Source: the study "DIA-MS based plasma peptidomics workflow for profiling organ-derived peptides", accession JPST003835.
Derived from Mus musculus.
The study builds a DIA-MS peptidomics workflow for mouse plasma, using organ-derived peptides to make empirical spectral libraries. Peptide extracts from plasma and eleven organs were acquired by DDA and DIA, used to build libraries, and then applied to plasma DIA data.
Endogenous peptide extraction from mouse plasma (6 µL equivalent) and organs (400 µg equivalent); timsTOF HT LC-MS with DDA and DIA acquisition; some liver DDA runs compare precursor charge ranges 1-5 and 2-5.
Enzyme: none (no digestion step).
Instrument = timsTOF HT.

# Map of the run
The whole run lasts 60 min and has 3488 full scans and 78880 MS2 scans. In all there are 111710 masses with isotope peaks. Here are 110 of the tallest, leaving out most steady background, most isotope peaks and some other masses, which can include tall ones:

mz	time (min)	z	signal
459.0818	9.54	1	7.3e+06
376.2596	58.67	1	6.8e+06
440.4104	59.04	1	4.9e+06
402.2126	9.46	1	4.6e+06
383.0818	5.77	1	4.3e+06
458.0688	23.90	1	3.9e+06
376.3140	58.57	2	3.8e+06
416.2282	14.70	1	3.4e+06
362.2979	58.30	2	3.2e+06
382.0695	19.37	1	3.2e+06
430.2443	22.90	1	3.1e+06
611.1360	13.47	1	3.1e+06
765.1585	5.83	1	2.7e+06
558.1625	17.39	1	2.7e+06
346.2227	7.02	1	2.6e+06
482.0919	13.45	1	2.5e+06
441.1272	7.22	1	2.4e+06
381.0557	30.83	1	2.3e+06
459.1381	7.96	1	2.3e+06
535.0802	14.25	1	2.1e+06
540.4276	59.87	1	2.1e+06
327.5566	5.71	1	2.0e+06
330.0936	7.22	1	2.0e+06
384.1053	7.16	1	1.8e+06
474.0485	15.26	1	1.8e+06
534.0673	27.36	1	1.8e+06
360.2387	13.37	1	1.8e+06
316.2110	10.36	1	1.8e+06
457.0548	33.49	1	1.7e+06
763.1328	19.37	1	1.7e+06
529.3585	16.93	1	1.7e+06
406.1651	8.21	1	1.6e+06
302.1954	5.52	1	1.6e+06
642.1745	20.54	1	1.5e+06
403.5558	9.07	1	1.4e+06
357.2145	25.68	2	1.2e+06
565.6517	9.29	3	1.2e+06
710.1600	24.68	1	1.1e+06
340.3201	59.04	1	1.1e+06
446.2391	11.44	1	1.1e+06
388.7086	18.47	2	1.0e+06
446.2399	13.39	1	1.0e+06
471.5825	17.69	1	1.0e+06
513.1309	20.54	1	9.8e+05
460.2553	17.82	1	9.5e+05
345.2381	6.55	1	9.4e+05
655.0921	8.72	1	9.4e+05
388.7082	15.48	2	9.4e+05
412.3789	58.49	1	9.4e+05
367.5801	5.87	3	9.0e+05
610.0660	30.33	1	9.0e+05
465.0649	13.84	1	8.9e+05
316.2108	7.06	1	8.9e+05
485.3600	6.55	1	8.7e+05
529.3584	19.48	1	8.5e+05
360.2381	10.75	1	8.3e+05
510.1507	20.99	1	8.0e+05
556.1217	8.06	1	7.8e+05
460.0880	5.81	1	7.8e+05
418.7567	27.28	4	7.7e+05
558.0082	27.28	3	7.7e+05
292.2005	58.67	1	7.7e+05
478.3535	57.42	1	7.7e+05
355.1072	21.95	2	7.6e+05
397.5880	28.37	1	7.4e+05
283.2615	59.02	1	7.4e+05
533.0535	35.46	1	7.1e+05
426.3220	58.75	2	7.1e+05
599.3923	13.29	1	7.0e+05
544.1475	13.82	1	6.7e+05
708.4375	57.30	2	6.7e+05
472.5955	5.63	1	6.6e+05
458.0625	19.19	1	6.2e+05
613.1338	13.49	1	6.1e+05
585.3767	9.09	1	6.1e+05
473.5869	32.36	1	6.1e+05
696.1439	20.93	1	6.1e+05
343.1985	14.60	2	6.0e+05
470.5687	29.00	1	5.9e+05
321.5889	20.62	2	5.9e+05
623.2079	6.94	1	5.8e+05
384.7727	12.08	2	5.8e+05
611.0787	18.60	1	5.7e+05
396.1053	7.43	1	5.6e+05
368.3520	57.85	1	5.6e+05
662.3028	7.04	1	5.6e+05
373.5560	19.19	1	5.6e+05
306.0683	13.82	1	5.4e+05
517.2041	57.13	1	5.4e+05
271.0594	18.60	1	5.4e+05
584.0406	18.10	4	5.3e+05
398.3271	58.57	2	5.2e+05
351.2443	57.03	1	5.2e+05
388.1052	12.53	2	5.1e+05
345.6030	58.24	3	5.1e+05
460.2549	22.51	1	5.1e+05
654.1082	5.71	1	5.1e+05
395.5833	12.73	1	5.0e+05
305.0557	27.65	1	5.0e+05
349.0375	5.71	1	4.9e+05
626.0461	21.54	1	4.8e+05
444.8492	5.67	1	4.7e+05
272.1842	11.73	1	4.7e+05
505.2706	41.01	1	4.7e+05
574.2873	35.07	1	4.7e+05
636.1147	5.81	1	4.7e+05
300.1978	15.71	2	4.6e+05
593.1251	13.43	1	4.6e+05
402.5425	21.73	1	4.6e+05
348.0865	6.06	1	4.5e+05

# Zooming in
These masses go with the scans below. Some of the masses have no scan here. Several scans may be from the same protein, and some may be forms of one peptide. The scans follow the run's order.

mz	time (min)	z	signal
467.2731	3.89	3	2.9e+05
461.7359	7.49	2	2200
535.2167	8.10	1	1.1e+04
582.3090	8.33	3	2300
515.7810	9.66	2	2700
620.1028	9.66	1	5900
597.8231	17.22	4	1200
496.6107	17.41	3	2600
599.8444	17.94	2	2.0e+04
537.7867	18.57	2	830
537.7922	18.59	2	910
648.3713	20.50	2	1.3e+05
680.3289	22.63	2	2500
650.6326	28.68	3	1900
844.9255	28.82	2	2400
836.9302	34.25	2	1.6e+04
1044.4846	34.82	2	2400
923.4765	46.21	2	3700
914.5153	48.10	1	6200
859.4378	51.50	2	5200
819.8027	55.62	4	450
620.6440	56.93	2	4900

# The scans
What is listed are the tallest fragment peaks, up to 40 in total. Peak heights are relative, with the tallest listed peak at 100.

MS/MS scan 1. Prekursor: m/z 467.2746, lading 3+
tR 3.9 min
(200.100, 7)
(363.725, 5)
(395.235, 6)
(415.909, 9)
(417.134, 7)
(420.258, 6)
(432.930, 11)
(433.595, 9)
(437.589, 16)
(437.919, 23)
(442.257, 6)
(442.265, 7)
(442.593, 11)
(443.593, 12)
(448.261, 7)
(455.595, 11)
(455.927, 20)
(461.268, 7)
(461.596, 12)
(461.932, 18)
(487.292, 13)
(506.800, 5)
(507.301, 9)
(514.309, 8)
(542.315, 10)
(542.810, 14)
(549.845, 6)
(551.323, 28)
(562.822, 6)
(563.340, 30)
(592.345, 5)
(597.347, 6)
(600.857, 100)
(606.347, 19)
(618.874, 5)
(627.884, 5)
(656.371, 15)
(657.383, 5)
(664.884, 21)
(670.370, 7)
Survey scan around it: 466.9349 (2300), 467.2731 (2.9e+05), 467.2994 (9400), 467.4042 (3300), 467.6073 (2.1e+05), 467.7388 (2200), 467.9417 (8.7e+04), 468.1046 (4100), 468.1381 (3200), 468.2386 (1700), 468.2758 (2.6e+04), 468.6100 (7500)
First choice: AQVQKKRDKELG (confidence 0.99)
Source protein: Calpain-1 catalytic subunit (Capn1, O35350)
Explained peaks: b2 (200.100), b7(2+) (420.258), y11(3+) (443.593), precursor-H2O(3+) (461.268), precursor-NH3(3+) (461.596), precursor-NH3(3+) isotope (461.932), y8(2+) (487.292), y9-H2O(2+) (542.315), y9-NH3(2+) (542.810), y9(2+) (551.323), y10-NH3(2+) (592.345), b10-H2O(2+) (597.347), y10(2+) (600.857), b10(2+) (606.347), y11-NH3(2+) (656.371), y11(2+) (664.884)

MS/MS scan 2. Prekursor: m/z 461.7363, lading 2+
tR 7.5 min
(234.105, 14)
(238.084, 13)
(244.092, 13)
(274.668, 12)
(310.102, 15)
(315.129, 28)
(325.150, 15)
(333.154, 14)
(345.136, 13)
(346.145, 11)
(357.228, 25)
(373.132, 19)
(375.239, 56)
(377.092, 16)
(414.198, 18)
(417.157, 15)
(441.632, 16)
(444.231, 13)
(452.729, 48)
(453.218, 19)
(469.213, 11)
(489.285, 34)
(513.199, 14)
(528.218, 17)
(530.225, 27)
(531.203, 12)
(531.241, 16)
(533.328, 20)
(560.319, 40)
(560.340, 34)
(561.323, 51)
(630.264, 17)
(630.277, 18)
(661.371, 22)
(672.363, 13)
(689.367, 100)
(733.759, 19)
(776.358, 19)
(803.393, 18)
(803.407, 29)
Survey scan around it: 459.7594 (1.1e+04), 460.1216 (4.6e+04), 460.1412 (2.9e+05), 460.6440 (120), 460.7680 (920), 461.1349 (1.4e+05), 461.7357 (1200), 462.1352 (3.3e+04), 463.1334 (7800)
First choice: KFVGGAENT (confidence 0.99)
Source protein: Insulin-like growth factor-binding protein 5 (Igfbp5, Q07079)
Explained peaks: y2 (234.105), EN internal (244.092), AEN internal (315.129), y3-H2O (345.136), b3-H2O (357.228), b3 (375.239), y4-NH3 (417.157), precursor-H2O(2+) (452.729), precursor-NH3(2+) (453.218), b5 (489.285), y6-H2O (530.225), y6-NH3 (531.203), b6 (560.319), y7-NH3 (630.277), a7 (661.371), b7 (689.367), y8-H2O (776.358), b8 (803.407)

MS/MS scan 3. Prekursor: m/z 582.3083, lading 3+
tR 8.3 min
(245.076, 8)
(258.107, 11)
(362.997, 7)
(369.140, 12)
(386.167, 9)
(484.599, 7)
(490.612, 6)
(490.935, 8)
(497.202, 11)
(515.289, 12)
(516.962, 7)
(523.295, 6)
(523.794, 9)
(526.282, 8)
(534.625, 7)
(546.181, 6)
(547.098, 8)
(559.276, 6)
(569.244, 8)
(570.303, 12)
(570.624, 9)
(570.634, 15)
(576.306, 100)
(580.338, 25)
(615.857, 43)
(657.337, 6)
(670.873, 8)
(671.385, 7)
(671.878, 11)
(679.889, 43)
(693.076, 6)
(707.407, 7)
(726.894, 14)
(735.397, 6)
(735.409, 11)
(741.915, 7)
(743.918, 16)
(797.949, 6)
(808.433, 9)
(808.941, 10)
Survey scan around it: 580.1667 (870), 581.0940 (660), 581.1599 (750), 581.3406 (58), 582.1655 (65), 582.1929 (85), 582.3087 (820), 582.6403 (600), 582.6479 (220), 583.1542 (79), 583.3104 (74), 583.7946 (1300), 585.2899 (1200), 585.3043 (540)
First choice: EEQQALQKKLKGTED (confidence 0.99)
Source protein: Tropomyosin beta chain (Tpm2, P58774)
Explained peaks: y2-H2O (245.076), EQ internal (258.107), b3-H2O (369.140), EQQ internal (386.167), b4-H2O (497.202), y9-NH3(2+) (515.289), y9(2+) (523.794), precursor-H2O(3+) (576.306), y10(2+) (580.338), y11(2+) (615.857), y12-H2O(2+) (670.873), y12-NH3(2+) (671.385), y12(2+) (679.889), y13-NH3(2+) (735.397), b13(2+) (741.915), y13(2+) (743.918), y14(2+) (808.433), y14(2+) isotope (808.941)

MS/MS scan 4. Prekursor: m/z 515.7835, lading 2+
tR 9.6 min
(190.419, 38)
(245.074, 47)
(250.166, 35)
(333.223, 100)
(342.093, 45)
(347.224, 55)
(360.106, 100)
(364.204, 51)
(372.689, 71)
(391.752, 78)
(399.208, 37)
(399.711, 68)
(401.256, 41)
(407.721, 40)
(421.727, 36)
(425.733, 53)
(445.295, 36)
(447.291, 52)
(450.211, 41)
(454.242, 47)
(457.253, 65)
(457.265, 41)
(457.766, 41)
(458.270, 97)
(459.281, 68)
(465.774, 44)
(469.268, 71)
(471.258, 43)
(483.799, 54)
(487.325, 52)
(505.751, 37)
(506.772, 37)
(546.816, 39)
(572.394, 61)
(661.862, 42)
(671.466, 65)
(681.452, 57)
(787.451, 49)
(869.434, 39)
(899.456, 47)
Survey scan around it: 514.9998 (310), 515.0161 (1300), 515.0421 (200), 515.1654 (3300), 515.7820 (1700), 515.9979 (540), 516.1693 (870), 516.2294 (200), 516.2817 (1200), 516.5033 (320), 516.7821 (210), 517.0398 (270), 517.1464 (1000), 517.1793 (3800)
First choice: DDEVKRVVA (confidence 0.85) or anything else (confidence 0.15)
Source protein: NADH dehydrogenase [ubiquinone] iron-sulfur protein 3, mitochondrial (Ndufs3, Q9DCT2)
Explained peaks: b3-H2O (342.093), b3 (360.106), y7-H2O(2+) (391.752), b7(2+) (421.727), y8(2+) (458.270), b8(2+) (471.258), precursor-H2O(2+) (506.772), y5 (572.394), y6 (671.466)

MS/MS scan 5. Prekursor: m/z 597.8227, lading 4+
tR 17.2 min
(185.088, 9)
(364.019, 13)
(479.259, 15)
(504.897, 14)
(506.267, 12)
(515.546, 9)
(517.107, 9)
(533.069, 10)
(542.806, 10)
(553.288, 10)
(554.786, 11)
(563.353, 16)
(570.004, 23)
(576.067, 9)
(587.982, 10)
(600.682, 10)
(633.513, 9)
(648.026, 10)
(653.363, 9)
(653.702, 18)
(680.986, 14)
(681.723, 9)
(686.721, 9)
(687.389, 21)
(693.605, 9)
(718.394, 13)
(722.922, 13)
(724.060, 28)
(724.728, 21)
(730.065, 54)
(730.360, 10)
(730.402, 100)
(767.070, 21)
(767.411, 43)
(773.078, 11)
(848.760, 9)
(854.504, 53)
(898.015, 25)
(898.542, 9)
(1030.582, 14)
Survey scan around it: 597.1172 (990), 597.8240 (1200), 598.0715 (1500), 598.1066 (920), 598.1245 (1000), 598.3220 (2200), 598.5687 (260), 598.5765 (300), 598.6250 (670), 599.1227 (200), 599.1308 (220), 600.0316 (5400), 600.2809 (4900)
First choice: AEETYSPKVFRPKHTRISEL (confidence 0.90)
Source protein: Insulin-like growth factor-binding protein 5 (Igfbp5, Q07079)
Explained peaks: y14(3+) (570.004), y16(3+) (653.363), y16(3+) isotope (653.702), y18(3+) (730.065), y18(3+) isotope (730.402), b13(2+) (767.411), y19(3+) (773.078), y14(2+) (854.504), y15(2+) (898.015)

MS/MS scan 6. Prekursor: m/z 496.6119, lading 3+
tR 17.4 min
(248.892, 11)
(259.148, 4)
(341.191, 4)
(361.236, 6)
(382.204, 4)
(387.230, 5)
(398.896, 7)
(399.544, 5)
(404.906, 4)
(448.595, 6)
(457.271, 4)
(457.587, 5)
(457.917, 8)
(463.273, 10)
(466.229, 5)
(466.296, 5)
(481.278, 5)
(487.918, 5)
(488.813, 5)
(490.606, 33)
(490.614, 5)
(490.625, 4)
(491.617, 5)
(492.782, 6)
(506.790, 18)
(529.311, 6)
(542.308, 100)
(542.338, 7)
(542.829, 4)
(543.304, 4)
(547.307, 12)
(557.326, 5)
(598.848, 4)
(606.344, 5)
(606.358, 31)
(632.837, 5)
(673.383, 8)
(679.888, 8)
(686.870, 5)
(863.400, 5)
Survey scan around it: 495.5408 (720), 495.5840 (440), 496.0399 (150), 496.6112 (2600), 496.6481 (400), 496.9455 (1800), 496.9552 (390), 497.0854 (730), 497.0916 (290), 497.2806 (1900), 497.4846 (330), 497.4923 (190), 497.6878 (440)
First choice: EFKASPRMVPRAV (confidence 0.90)
Source protein: Insulin-like growth factor-binding protein 5 (Igfbp5, Q07079)
Explained peaks: SPR internal (341.191), y8(2+) (463.273), precursor-H2O(3+) (490.606), y9(2+) (506.790), y10(2+) (542.308), y11(2+) (606.358), y12(2+) (679.888)

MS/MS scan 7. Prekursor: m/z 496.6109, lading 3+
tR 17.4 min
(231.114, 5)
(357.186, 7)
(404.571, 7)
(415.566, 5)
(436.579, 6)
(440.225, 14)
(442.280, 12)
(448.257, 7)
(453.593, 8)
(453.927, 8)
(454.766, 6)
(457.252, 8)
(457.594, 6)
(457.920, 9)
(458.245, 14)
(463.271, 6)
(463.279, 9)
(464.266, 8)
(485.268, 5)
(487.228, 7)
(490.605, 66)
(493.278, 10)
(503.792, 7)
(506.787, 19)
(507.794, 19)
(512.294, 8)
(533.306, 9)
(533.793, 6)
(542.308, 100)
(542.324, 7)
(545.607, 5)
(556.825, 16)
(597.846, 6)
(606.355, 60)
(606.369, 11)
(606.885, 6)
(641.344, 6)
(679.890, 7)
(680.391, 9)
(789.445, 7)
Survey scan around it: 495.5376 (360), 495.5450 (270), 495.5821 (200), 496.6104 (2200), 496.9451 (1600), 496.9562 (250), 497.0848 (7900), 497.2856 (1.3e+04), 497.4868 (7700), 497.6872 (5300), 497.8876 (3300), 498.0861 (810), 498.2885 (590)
The same precursor as scan 6 and at about the same time. Recurring here: scan 6's y8(2+), y9(2+), y10(2+), y11(2+) and y12(2+).
First choice: EFKASPRMVPRAV (confidence 0.99)
Source protein: Insulin-like growth factor-binding protein 5 (Igfbp5, Q07079)
Explained peaks: MV internal (231.114), y11(3+) (404.571), y4 (442.280), y12(3+) (453.593), y12(3+) isotope (453.927), y8-NH3(2+) (454.766), b4-H2O (458.245), y8(2+) (463.271), precursor-H2O(3+) (490.605), y9(2+) (506.787), y10-H2O(2+) (533.306), y10-NH3(2+) (533.793), y10(2+) (542.308), y11-NH3(2+) (597.846), y11(2+) (606.355), b11-H2O(2+) (641.344), y12(2+) (679.890), y12(2+) isotope (680.391)

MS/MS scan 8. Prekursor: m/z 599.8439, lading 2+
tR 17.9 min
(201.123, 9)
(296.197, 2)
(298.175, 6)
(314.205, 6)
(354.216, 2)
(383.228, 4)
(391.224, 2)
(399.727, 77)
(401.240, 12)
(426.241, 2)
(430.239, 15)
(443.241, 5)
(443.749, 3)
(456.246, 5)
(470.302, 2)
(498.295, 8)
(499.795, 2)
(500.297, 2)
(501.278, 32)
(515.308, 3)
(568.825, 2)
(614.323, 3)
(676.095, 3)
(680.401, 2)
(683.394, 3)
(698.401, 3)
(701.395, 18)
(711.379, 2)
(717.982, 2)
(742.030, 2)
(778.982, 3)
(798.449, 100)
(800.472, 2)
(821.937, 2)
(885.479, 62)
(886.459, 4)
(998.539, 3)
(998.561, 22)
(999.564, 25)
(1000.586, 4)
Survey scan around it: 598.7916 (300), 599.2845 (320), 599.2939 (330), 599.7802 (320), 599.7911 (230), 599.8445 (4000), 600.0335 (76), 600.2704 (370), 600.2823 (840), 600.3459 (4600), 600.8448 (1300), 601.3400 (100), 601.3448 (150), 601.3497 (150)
First choice: TVISPTVAPRTG (confidence 0.99)
Source protein: Calpain-3 (Capn3, Q64691)
Explained peaks: b2 (201.123), b3-H2O (296.197), ISP internal (298.175), b3 (314.205), b4-H2O (383.228), y8(2+) (399.727), b4 (401.240), y4 (430.239), y9(2+) (443.241), b5 (498.295), y5 (501.278), b7-H2O (680.401), b7 (698.401), y7 (701.395), y8 (798.449), y9 (885.479), y10 (998.561), y10 isotope (999.564)

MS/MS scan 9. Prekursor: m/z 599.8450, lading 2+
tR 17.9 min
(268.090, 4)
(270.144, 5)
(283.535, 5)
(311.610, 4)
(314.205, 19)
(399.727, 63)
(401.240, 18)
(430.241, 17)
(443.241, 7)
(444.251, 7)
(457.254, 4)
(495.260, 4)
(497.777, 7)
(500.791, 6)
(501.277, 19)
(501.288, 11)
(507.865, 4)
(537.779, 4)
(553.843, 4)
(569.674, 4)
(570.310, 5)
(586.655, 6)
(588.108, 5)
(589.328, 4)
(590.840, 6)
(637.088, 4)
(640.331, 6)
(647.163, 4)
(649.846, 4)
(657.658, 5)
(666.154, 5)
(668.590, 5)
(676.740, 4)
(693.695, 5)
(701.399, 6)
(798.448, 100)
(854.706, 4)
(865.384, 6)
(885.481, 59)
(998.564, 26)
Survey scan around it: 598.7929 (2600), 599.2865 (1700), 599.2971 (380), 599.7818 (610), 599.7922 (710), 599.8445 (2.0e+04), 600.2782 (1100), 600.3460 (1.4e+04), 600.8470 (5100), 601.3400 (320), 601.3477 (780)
Same precursor as scan 8 and at about the same time. Recurring here: scan 8's y4, y5, y7, y8, y8(2+), y9, y9(2+) and y10.
First choice: TVISPTVAPRTG (confidence 0.99)
Source protein: Calpain-3 (Capn3, Q64691)
Explained peaks: b3 (314.205), y8(2+) (399.727), b4 (401.240), y4 (430.241), y9(2+) (443.241), y5 (501.277), precursor-H2O(2+) (590.840), y7 (701.399), y8 (798.448), y9 (885.481), y10 (998.564)

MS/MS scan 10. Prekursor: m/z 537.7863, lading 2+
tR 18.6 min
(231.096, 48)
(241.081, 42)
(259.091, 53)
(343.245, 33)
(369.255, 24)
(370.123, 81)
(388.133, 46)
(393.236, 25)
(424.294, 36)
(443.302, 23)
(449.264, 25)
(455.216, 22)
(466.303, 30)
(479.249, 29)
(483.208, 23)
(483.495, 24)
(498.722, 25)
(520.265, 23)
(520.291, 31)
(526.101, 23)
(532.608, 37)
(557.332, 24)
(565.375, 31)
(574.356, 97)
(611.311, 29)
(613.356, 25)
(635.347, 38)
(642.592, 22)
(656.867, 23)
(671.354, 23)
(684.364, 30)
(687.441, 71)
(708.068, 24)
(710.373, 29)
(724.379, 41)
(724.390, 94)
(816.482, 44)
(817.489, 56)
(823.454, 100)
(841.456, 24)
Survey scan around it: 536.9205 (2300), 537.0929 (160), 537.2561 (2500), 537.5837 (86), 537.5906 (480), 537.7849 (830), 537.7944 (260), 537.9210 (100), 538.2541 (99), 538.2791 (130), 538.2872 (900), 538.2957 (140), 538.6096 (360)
First choice: EEELKIVTN (confidence 0.90)
Source protein: Tropomyosin beta chain (Tpm2, P58774)
Explained peaks: a2 (231.096), b2-H2O (241.081), b2 (259.091), b3-H2O (370.123), b3 (388.133), b4-H2O (483.208), y5-NH3 (557.332), y5 (574.356), b5-H2O (611.311), y6 (687.441), b6-H2O (724.390), y7 (816.482), b7-H2O (823.454), b7 (841.456)

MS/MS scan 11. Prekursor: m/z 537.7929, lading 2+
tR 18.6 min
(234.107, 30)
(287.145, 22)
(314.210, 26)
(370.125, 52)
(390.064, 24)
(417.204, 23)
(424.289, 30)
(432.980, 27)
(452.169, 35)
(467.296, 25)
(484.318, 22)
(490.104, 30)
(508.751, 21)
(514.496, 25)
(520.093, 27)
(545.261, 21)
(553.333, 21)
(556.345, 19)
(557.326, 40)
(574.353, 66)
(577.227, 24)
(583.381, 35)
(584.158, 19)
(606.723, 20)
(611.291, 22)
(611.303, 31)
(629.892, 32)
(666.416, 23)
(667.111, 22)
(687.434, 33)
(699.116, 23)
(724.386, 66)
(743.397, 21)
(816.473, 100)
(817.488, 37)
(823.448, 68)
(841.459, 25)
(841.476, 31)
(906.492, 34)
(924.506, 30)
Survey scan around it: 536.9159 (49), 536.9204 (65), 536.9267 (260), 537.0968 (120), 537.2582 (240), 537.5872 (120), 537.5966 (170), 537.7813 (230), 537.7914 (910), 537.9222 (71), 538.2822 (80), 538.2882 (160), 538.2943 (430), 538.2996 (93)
The same precursor as scan 10 and at about the same time. Recurring here: scan 10's b7, y5, y6 and y7.
First choice: EEELKIVTN (confidence 0.90)
Source protein: Tropomyosin beta chain (Tpm2, P58774)
Explained peaks: y2 (234.107), b3-H2O (370.125), y5-H2O (556.345), y5-NH3 (557.326), y5 (574.353), b5-H2O (611.303), y6 (687.434), b6-H2O (724.386), y7 (816.473), b7-H2O (823.448), b7 (841.459)

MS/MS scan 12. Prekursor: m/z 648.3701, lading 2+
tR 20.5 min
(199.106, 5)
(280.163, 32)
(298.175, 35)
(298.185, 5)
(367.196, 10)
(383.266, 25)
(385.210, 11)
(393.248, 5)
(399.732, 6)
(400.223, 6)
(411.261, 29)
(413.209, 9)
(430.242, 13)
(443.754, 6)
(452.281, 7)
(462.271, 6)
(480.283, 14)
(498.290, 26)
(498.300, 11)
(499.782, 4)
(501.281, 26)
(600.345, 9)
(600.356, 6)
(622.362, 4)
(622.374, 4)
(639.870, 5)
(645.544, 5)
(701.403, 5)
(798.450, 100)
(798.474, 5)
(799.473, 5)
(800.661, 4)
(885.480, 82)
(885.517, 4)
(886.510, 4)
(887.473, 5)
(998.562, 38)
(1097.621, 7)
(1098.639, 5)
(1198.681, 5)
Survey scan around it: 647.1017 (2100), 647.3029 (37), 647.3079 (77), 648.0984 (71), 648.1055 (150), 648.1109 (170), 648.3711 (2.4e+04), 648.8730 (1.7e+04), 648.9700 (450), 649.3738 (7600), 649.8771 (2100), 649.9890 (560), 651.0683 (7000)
Relative to scan 9, the neutral mass is about 97.05 Da heavier. The peaks in common include scan 9's y4, y5, y7, y8, y8(2+), y9 and y10. Shifted by that mass: that scan's b3 to 411.261 (b4 here), b4 to 498.290 (b5 here).
First choice: PTVISPTVAPRTG (confidence 0.99)
Source protein: Calpain-3 (Capn3, Q64691)
Explained peaks: b2 (199.106), b3-H2O (280.163), b3 (298.175), a4 (383.266), SPTV internal (385.210), b4-H2O (393.248), y8(2+) (399.732), b4 (411.261), y4-NH3 (413.209), y4 (430.242), b5-H2O (480.283), b5 (498.290), y10(2+) (499.782), y5 (501.281), y6 (600.345), y7 (701.403), y8 (798.450), y9 (885.480), y10 (998.562), y11 (1097.621), y12 (1198.681)

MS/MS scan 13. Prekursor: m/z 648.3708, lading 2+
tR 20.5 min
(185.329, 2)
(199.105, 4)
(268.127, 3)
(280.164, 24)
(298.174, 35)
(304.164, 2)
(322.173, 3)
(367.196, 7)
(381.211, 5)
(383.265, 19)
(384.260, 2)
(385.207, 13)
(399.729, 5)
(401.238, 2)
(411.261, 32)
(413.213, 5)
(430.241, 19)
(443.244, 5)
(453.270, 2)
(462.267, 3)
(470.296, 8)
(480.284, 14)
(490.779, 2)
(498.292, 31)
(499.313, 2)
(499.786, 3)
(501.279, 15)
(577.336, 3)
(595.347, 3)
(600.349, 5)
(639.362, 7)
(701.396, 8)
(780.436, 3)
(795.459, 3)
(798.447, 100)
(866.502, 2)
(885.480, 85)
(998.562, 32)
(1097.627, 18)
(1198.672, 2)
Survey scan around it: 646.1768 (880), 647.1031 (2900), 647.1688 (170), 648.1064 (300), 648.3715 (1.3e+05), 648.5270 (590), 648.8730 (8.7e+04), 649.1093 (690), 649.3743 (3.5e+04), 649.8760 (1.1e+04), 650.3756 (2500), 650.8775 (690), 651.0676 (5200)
The same precursor as scan 12 and at about the same time. The peaks in common include that scan's y7, y8, y8(2+), y9, y10, y10(2+), y11 and y12.
First choice: PTVISPTVAPRTG (confidence 0.99)
Source protein: Calpain-3 (Capn3, Q64691)
Explained peaks: b2 (199.105), b3-H2O (280.164), b3 (298.174), a4 (383.265), SPTV internal (385.207), y8(2+) (399.729), TVIS internal (401.238), b4 (411.261), y4-NH3 (413.213), y4 (430.241), y9(2+) (443.244), a5 (470.296), b5-H2O (480.284), y10-H2O(2+) (490.779), b5 (498.292), y10(2+) (499.786), y5 (501.279), b6-H2O (577.336), b6 (595.347), y6 (600.349), precursor-H2O(2+) (639.362), y7 (701.396), y8-H2O (780.436), b8 (795.459), y8 (798.447), b9 (866.502), y9 (885.480), y10 (998.562), y11 (1097.627), y12 (1198.672)

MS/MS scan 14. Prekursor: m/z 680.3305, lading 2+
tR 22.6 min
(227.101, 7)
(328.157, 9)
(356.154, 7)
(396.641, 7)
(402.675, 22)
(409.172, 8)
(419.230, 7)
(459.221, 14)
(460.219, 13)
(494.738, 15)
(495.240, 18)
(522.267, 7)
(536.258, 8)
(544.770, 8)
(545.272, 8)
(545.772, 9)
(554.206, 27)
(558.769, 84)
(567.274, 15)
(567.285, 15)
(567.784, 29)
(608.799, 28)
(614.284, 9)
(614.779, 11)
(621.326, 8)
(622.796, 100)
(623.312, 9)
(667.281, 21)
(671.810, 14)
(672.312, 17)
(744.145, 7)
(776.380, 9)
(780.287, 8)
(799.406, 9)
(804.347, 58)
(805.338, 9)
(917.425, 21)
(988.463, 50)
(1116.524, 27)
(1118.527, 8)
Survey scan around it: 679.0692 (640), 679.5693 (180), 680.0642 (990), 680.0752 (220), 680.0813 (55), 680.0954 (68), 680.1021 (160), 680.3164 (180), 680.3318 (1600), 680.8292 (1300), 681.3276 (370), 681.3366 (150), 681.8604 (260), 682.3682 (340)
First choice: (+42.01)-MDQHLHIAQQP (confidence 0.95)
Source protein: Protein-lysine methyltransferase METTL21C (Mettl21c, Q8BLU2)
Explained peaks: y2-NH3 (227.101), b6(2+) (402.675), b7(2+) (459.221), b8(2+) (494.738), b8(2+) isotope (495.240), b4 (554.206), b9(2+) (558.769), b10-NH3(2+) (614.284), b10(2+) (622.796), b5 (667.281), precursor-NH3(2+) (671.810), precursor-NH3(2+) isotope (672.312), b6 (804.347), b7 (917.425), b8 (988.463), b9 (1116.524)

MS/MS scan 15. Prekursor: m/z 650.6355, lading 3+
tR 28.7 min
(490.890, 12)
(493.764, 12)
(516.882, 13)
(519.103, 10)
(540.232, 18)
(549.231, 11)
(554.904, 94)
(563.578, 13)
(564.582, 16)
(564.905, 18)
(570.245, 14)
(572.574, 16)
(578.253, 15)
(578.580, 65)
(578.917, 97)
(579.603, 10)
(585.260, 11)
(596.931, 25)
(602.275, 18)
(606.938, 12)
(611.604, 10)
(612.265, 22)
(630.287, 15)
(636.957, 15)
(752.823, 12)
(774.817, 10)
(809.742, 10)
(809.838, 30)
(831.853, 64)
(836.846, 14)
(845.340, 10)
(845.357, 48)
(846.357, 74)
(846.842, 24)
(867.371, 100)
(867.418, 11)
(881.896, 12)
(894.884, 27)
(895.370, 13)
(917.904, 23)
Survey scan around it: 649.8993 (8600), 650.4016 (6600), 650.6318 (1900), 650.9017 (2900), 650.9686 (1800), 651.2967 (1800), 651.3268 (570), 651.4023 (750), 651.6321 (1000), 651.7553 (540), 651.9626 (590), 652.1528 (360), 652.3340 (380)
First choice: unassigned

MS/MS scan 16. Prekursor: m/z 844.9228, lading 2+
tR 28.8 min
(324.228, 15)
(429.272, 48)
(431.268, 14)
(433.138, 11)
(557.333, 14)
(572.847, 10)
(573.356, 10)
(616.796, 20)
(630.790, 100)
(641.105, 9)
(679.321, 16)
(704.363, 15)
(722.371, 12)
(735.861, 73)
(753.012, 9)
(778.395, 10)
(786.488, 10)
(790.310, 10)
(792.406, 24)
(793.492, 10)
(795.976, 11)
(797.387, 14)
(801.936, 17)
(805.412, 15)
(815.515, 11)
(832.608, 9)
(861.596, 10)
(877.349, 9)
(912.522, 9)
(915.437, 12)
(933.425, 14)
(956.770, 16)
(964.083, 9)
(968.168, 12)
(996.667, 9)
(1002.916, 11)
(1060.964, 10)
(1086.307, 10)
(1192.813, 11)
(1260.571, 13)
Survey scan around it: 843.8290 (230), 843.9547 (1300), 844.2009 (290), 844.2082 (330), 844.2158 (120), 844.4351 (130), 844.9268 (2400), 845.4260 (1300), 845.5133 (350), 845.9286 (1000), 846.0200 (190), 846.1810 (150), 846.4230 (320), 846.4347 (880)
First choice: (+42.01)-M(+15.99)DQHLHIAQQPLLS (confidence 0.99)
Source protein: Protein-lysine methyltransferase METTL21C (Mettl21c, Q8BLU2)
Explained peaks: PLL internal (324.228), y4 (429.272), b3 (433.138), y5 (557.333), b10(2+) (630.790), b11(2+) (679.321), b12(2+) (735.861), b13(2+) (792.406), b7 (933.425), b10 (1260.571)

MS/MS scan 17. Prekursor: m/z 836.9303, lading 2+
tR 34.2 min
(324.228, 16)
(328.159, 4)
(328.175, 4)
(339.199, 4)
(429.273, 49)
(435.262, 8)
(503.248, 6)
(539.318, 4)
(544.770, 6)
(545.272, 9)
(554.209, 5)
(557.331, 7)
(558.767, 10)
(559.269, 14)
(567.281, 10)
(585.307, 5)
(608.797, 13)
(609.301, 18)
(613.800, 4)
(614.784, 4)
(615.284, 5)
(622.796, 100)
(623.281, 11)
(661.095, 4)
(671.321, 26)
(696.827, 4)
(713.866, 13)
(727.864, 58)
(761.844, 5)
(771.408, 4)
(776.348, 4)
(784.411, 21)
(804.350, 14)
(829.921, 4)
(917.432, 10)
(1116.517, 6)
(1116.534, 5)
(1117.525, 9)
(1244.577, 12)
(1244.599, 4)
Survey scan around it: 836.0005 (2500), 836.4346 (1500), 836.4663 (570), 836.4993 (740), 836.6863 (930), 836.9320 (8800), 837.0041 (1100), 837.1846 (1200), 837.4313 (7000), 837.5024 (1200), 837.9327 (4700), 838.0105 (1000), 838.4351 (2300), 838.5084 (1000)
Against scan 16, the neutral mass is about 15.99 Da lighter. Recurring here: scan 16's y4 and y5. Shifted by that mass, divided by the ion's charge: scan 16's b7 to 917.432, b10 to 1244.577, b10(2+) to 622.796, b11(2+) to 671.321, b12(2+) to 727.864.
First choice: (+42.01)-MDQHLHIAQQPLLS (confidence 0.99)
Source protein: Protein-lysine methyltransferase METTL21C (Mettl21c, Q8BLU2)
Explained peaks: PLL internal (324.228), y4 (429.273), y5-H2O (539.318), b4 (554.209), y5 (557.331), b9(2+) (558.767), b9(2+) isotope (559.269), b10-H2O(2+) (613.800), b10(2+) (622.796), b11(2+) (671.321), b12(2+) (727.864), a6 (776.348), b13(2+) (784.411), b6 (804.350), b7 (917.432), b9 (1116.534), b10 (1244.577)

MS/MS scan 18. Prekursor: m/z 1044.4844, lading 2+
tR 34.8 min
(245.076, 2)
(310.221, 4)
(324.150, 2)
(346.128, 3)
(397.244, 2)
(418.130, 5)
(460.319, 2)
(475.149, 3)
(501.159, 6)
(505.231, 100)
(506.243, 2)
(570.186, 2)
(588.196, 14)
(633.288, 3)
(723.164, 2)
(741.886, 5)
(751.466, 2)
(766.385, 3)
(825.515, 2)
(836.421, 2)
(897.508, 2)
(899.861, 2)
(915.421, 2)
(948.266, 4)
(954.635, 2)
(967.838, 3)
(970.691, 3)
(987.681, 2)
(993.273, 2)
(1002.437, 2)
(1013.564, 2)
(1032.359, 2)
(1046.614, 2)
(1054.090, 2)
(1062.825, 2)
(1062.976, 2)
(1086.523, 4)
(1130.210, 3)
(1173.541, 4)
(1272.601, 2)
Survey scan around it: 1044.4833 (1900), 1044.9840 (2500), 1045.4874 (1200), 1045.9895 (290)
First choice: (+42.01)-MDETSPLVSPERAQPPEY (confidence 0.90)
Source protein: Phosphatidylinositol 4-kinase type 2-alpha (Pi4k2a, Q2TBE6)
Explained peaks: DE internal (245.076), DET internal (346.128), SPLV internal (397.244), b3 (418.130), b4-H2O (501.159), y4 (505.231), b5-H2O (588.196), y5 (633.288), y13(2+) (741.886), b8 (915.421), b9 (1002.437), y9 (1086.523), y10 (1173.541), y11 (1272.601)

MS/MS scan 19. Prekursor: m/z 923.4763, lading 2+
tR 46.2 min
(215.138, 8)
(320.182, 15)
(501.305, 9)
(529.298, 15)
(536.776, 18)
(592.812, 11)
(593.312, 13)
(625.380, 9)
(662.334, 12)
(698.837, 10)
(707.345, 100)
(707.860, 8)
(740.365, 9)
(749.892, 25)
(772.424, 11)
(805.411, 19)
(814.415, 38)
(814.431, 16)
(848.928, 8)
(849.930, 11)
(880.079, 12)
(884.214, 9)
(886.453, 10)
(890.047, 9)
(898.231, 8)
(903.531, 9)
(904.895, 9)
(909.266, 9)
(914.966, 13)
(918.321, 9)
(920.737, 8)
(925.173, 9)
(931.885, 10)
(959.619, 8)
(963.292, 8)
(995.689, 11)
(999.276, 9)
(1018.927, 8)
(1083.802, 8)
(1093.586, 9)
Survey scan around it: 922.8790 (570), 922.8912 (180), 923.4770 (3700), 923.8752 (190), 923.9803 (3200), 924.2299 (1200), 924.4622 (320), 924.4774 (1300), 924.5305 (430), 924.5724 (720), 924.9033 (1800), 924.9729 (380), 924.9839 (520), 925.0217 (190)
First choice: KAISEELDNALNDITSL (confidence 0.90)
Source protein: Tropomyosin beta chain (Tpm2, P58774)
Explained peaks: IT internal (215.138), y3 (320.182), a5 (501.305), b5 (529.298), b11(2+) (592.812), b11(2+) isotope (593.312), y6 (662.334), b13-NH3(2+) (698.837), b13(2+) (707.345), b15-H2O(2+) (805.411), b15(2+) (814.415), b16-H2O(2+) (848.928), b8 (886.453), precursor-NH3(2+) (914.966)

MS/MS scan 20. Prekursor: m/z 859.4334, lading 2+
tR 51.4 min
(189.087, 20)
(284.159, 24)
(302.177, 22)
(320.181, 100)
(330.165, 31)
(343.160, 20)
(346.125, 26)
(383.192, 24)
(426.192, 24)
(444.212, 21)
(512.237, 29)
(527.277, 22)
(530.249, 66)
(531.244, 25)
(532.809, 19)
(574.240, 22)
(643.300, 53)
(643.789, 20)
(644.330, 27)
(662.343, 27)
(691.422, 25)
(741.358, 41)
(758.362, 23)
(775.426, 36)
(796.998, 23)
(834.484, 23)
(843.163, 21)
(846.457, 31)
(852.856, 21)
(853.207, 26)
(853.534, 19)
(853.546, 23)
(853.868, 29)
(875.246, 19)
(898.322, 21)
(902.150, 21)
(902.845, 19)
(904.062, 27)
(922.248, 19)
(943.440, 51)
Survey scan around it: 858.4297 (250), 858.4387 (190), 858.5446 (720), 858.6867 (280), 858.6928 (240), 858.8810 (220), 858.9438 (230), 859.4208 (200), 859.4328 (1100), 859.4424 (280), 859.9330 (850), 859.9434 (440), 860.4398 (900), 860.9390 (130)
Against scan 19, the neutral mass is about 128.09 Da lighter. Recurring here: scan 19's y3 and y6. Moved by the same mass: that scan's b8 to 758.362 (b7 here).
First choice: AISEELDNALNDITSL (confidence 0.90)
Source protein: Tropomyosin beta chain (Tpm2, P58774)
Explained peaks: y3-H2O (302.177), y3 (320.181), ISE internal (330.165), SEE internal (346.125), b4-H2O (383.192), NDIT internal (444.212), b5-H2O (512.237), b5 (530.249), y6-H2O (644.330), y6 (662.343), b7 (758.362), y7 (775.426), y8 (846.457), b9 (943.440)

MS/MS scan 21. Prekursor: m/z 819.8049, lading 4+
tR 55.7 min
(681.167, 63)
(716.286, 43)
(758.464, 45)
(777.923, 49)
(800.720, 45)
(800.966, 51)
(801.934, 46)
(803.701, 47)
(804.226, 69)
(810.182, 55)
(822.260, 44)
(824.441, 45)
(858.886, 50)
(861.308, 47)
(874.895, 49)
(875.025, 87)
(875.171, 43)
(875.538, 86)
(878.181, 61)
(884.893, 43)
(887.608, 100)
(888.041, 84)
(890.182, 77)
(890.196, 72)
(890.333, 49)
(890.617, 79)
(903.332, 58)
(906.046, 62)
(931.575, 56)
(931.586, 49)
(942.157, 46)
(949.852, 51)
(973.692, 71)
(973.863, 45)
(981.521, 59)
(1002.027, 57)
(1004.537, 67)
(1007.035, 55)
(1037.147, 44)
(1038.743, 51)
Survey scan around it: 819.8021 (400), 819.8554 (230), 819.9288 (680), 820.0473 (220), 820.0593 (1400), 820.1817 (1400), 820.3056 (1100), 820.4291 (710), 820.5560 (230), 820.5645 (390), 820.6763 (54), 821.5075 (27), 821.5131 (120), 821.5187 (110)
First choice: none found

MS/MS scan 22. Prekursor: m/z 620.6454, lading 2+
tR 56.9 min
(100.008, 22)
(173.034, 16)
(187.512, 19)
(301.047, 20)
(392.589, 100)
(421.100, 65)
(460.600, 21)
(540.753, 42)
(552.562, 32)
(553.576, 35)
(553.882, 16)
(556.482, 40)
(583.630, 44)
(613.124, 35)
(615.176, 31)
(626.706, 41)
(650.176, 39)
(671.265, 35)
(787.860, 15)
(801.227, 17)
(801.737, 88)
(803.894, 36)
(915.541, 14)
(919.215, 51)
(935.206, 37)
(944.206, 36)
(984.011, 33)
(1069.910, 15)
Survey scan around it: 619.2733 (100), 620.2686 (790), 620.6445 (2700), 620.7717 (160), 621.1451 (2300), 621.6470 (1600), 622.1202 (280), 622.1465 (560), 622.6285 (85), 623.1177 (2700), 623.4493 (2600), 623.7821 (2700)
First choice: no reliable match

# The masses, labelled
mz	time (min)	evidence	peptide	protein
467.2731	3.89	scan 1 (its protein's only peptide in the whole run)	AQVQKKRDKELG	Capn1 (rests on one peptide)
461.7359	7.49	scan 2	KFVGGAENT	Igfbp5
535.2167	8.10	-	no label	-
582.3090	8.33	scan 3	EEQQALQKKLKGTED	Tpm2
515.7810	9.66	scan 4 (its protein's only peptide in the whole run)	DDEVKRVVA	Ndufs3 (rests on one peptide)
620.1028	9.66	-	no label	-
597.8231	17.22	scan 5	AEETYSPKVFRPKHTRISEL	Igfbp5
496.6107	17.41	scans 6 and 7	EFKASPRMVPRAV	Igfbp5
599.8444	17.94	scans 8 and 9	TVISPTVAPRTG	Capn3
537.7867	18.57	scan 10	EEELKIVTN	Tpm2
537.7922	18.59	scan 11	EEELKIVTN	Tpm2
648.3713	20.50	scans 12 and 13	PTVISPTVAPRTG	Capn3
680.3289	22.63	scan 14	(+42.01)-MDQHLHIAQQP	Mettl21c
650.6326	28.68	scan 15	no label	-
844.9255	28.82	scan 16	(+42.01)-M(+15.99)DQHLHIAQQPLLS	Mettl21c
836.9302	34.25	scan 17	(+42.01)-MDQHLHIAQQPLLS	Mettl21c
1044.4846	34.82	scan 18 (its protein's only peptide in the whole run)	(+42.01)-MDETSPLVSPERAQPPEY	Pi4k2a (rests on one peptide)
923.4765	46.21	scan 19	KAISEELDNALNDITSL	Tpm2
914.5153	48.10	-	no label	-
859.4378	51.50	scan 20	AISEELDNALNDITSL	Tpm2
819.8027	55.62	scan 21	no label	-
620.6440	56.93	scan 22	no label	-

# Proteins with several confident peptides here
- Scans 2, 5, 6 and 7: 3 peptides of Insulin-like growth factor-binding protein 5 (Igfbp5, Q07079). These scans cover residues 127-146, 163-171 and 201-213 of its 271 residues.
- Scans 3, 10, 11, 19 and 20: 4 peptides of Tropomyosin beta chain (Tpm2, P58774). These scans cover residues 41-55, 194-202 and 268-284 of its 284 residues.
- Scans 8, 9, 12 and 13: 2 peptides of Calpain-3 (Capn3, Q64691). These scans cover residues 2-14 of its 821 residues.
- Scans 14, 16 and 17: 2 peptides of Protein-lysine methyltransferase METTL21C (Mettl21c, Q8BLU2). These scans cover residues 1-14 of its 248 residues.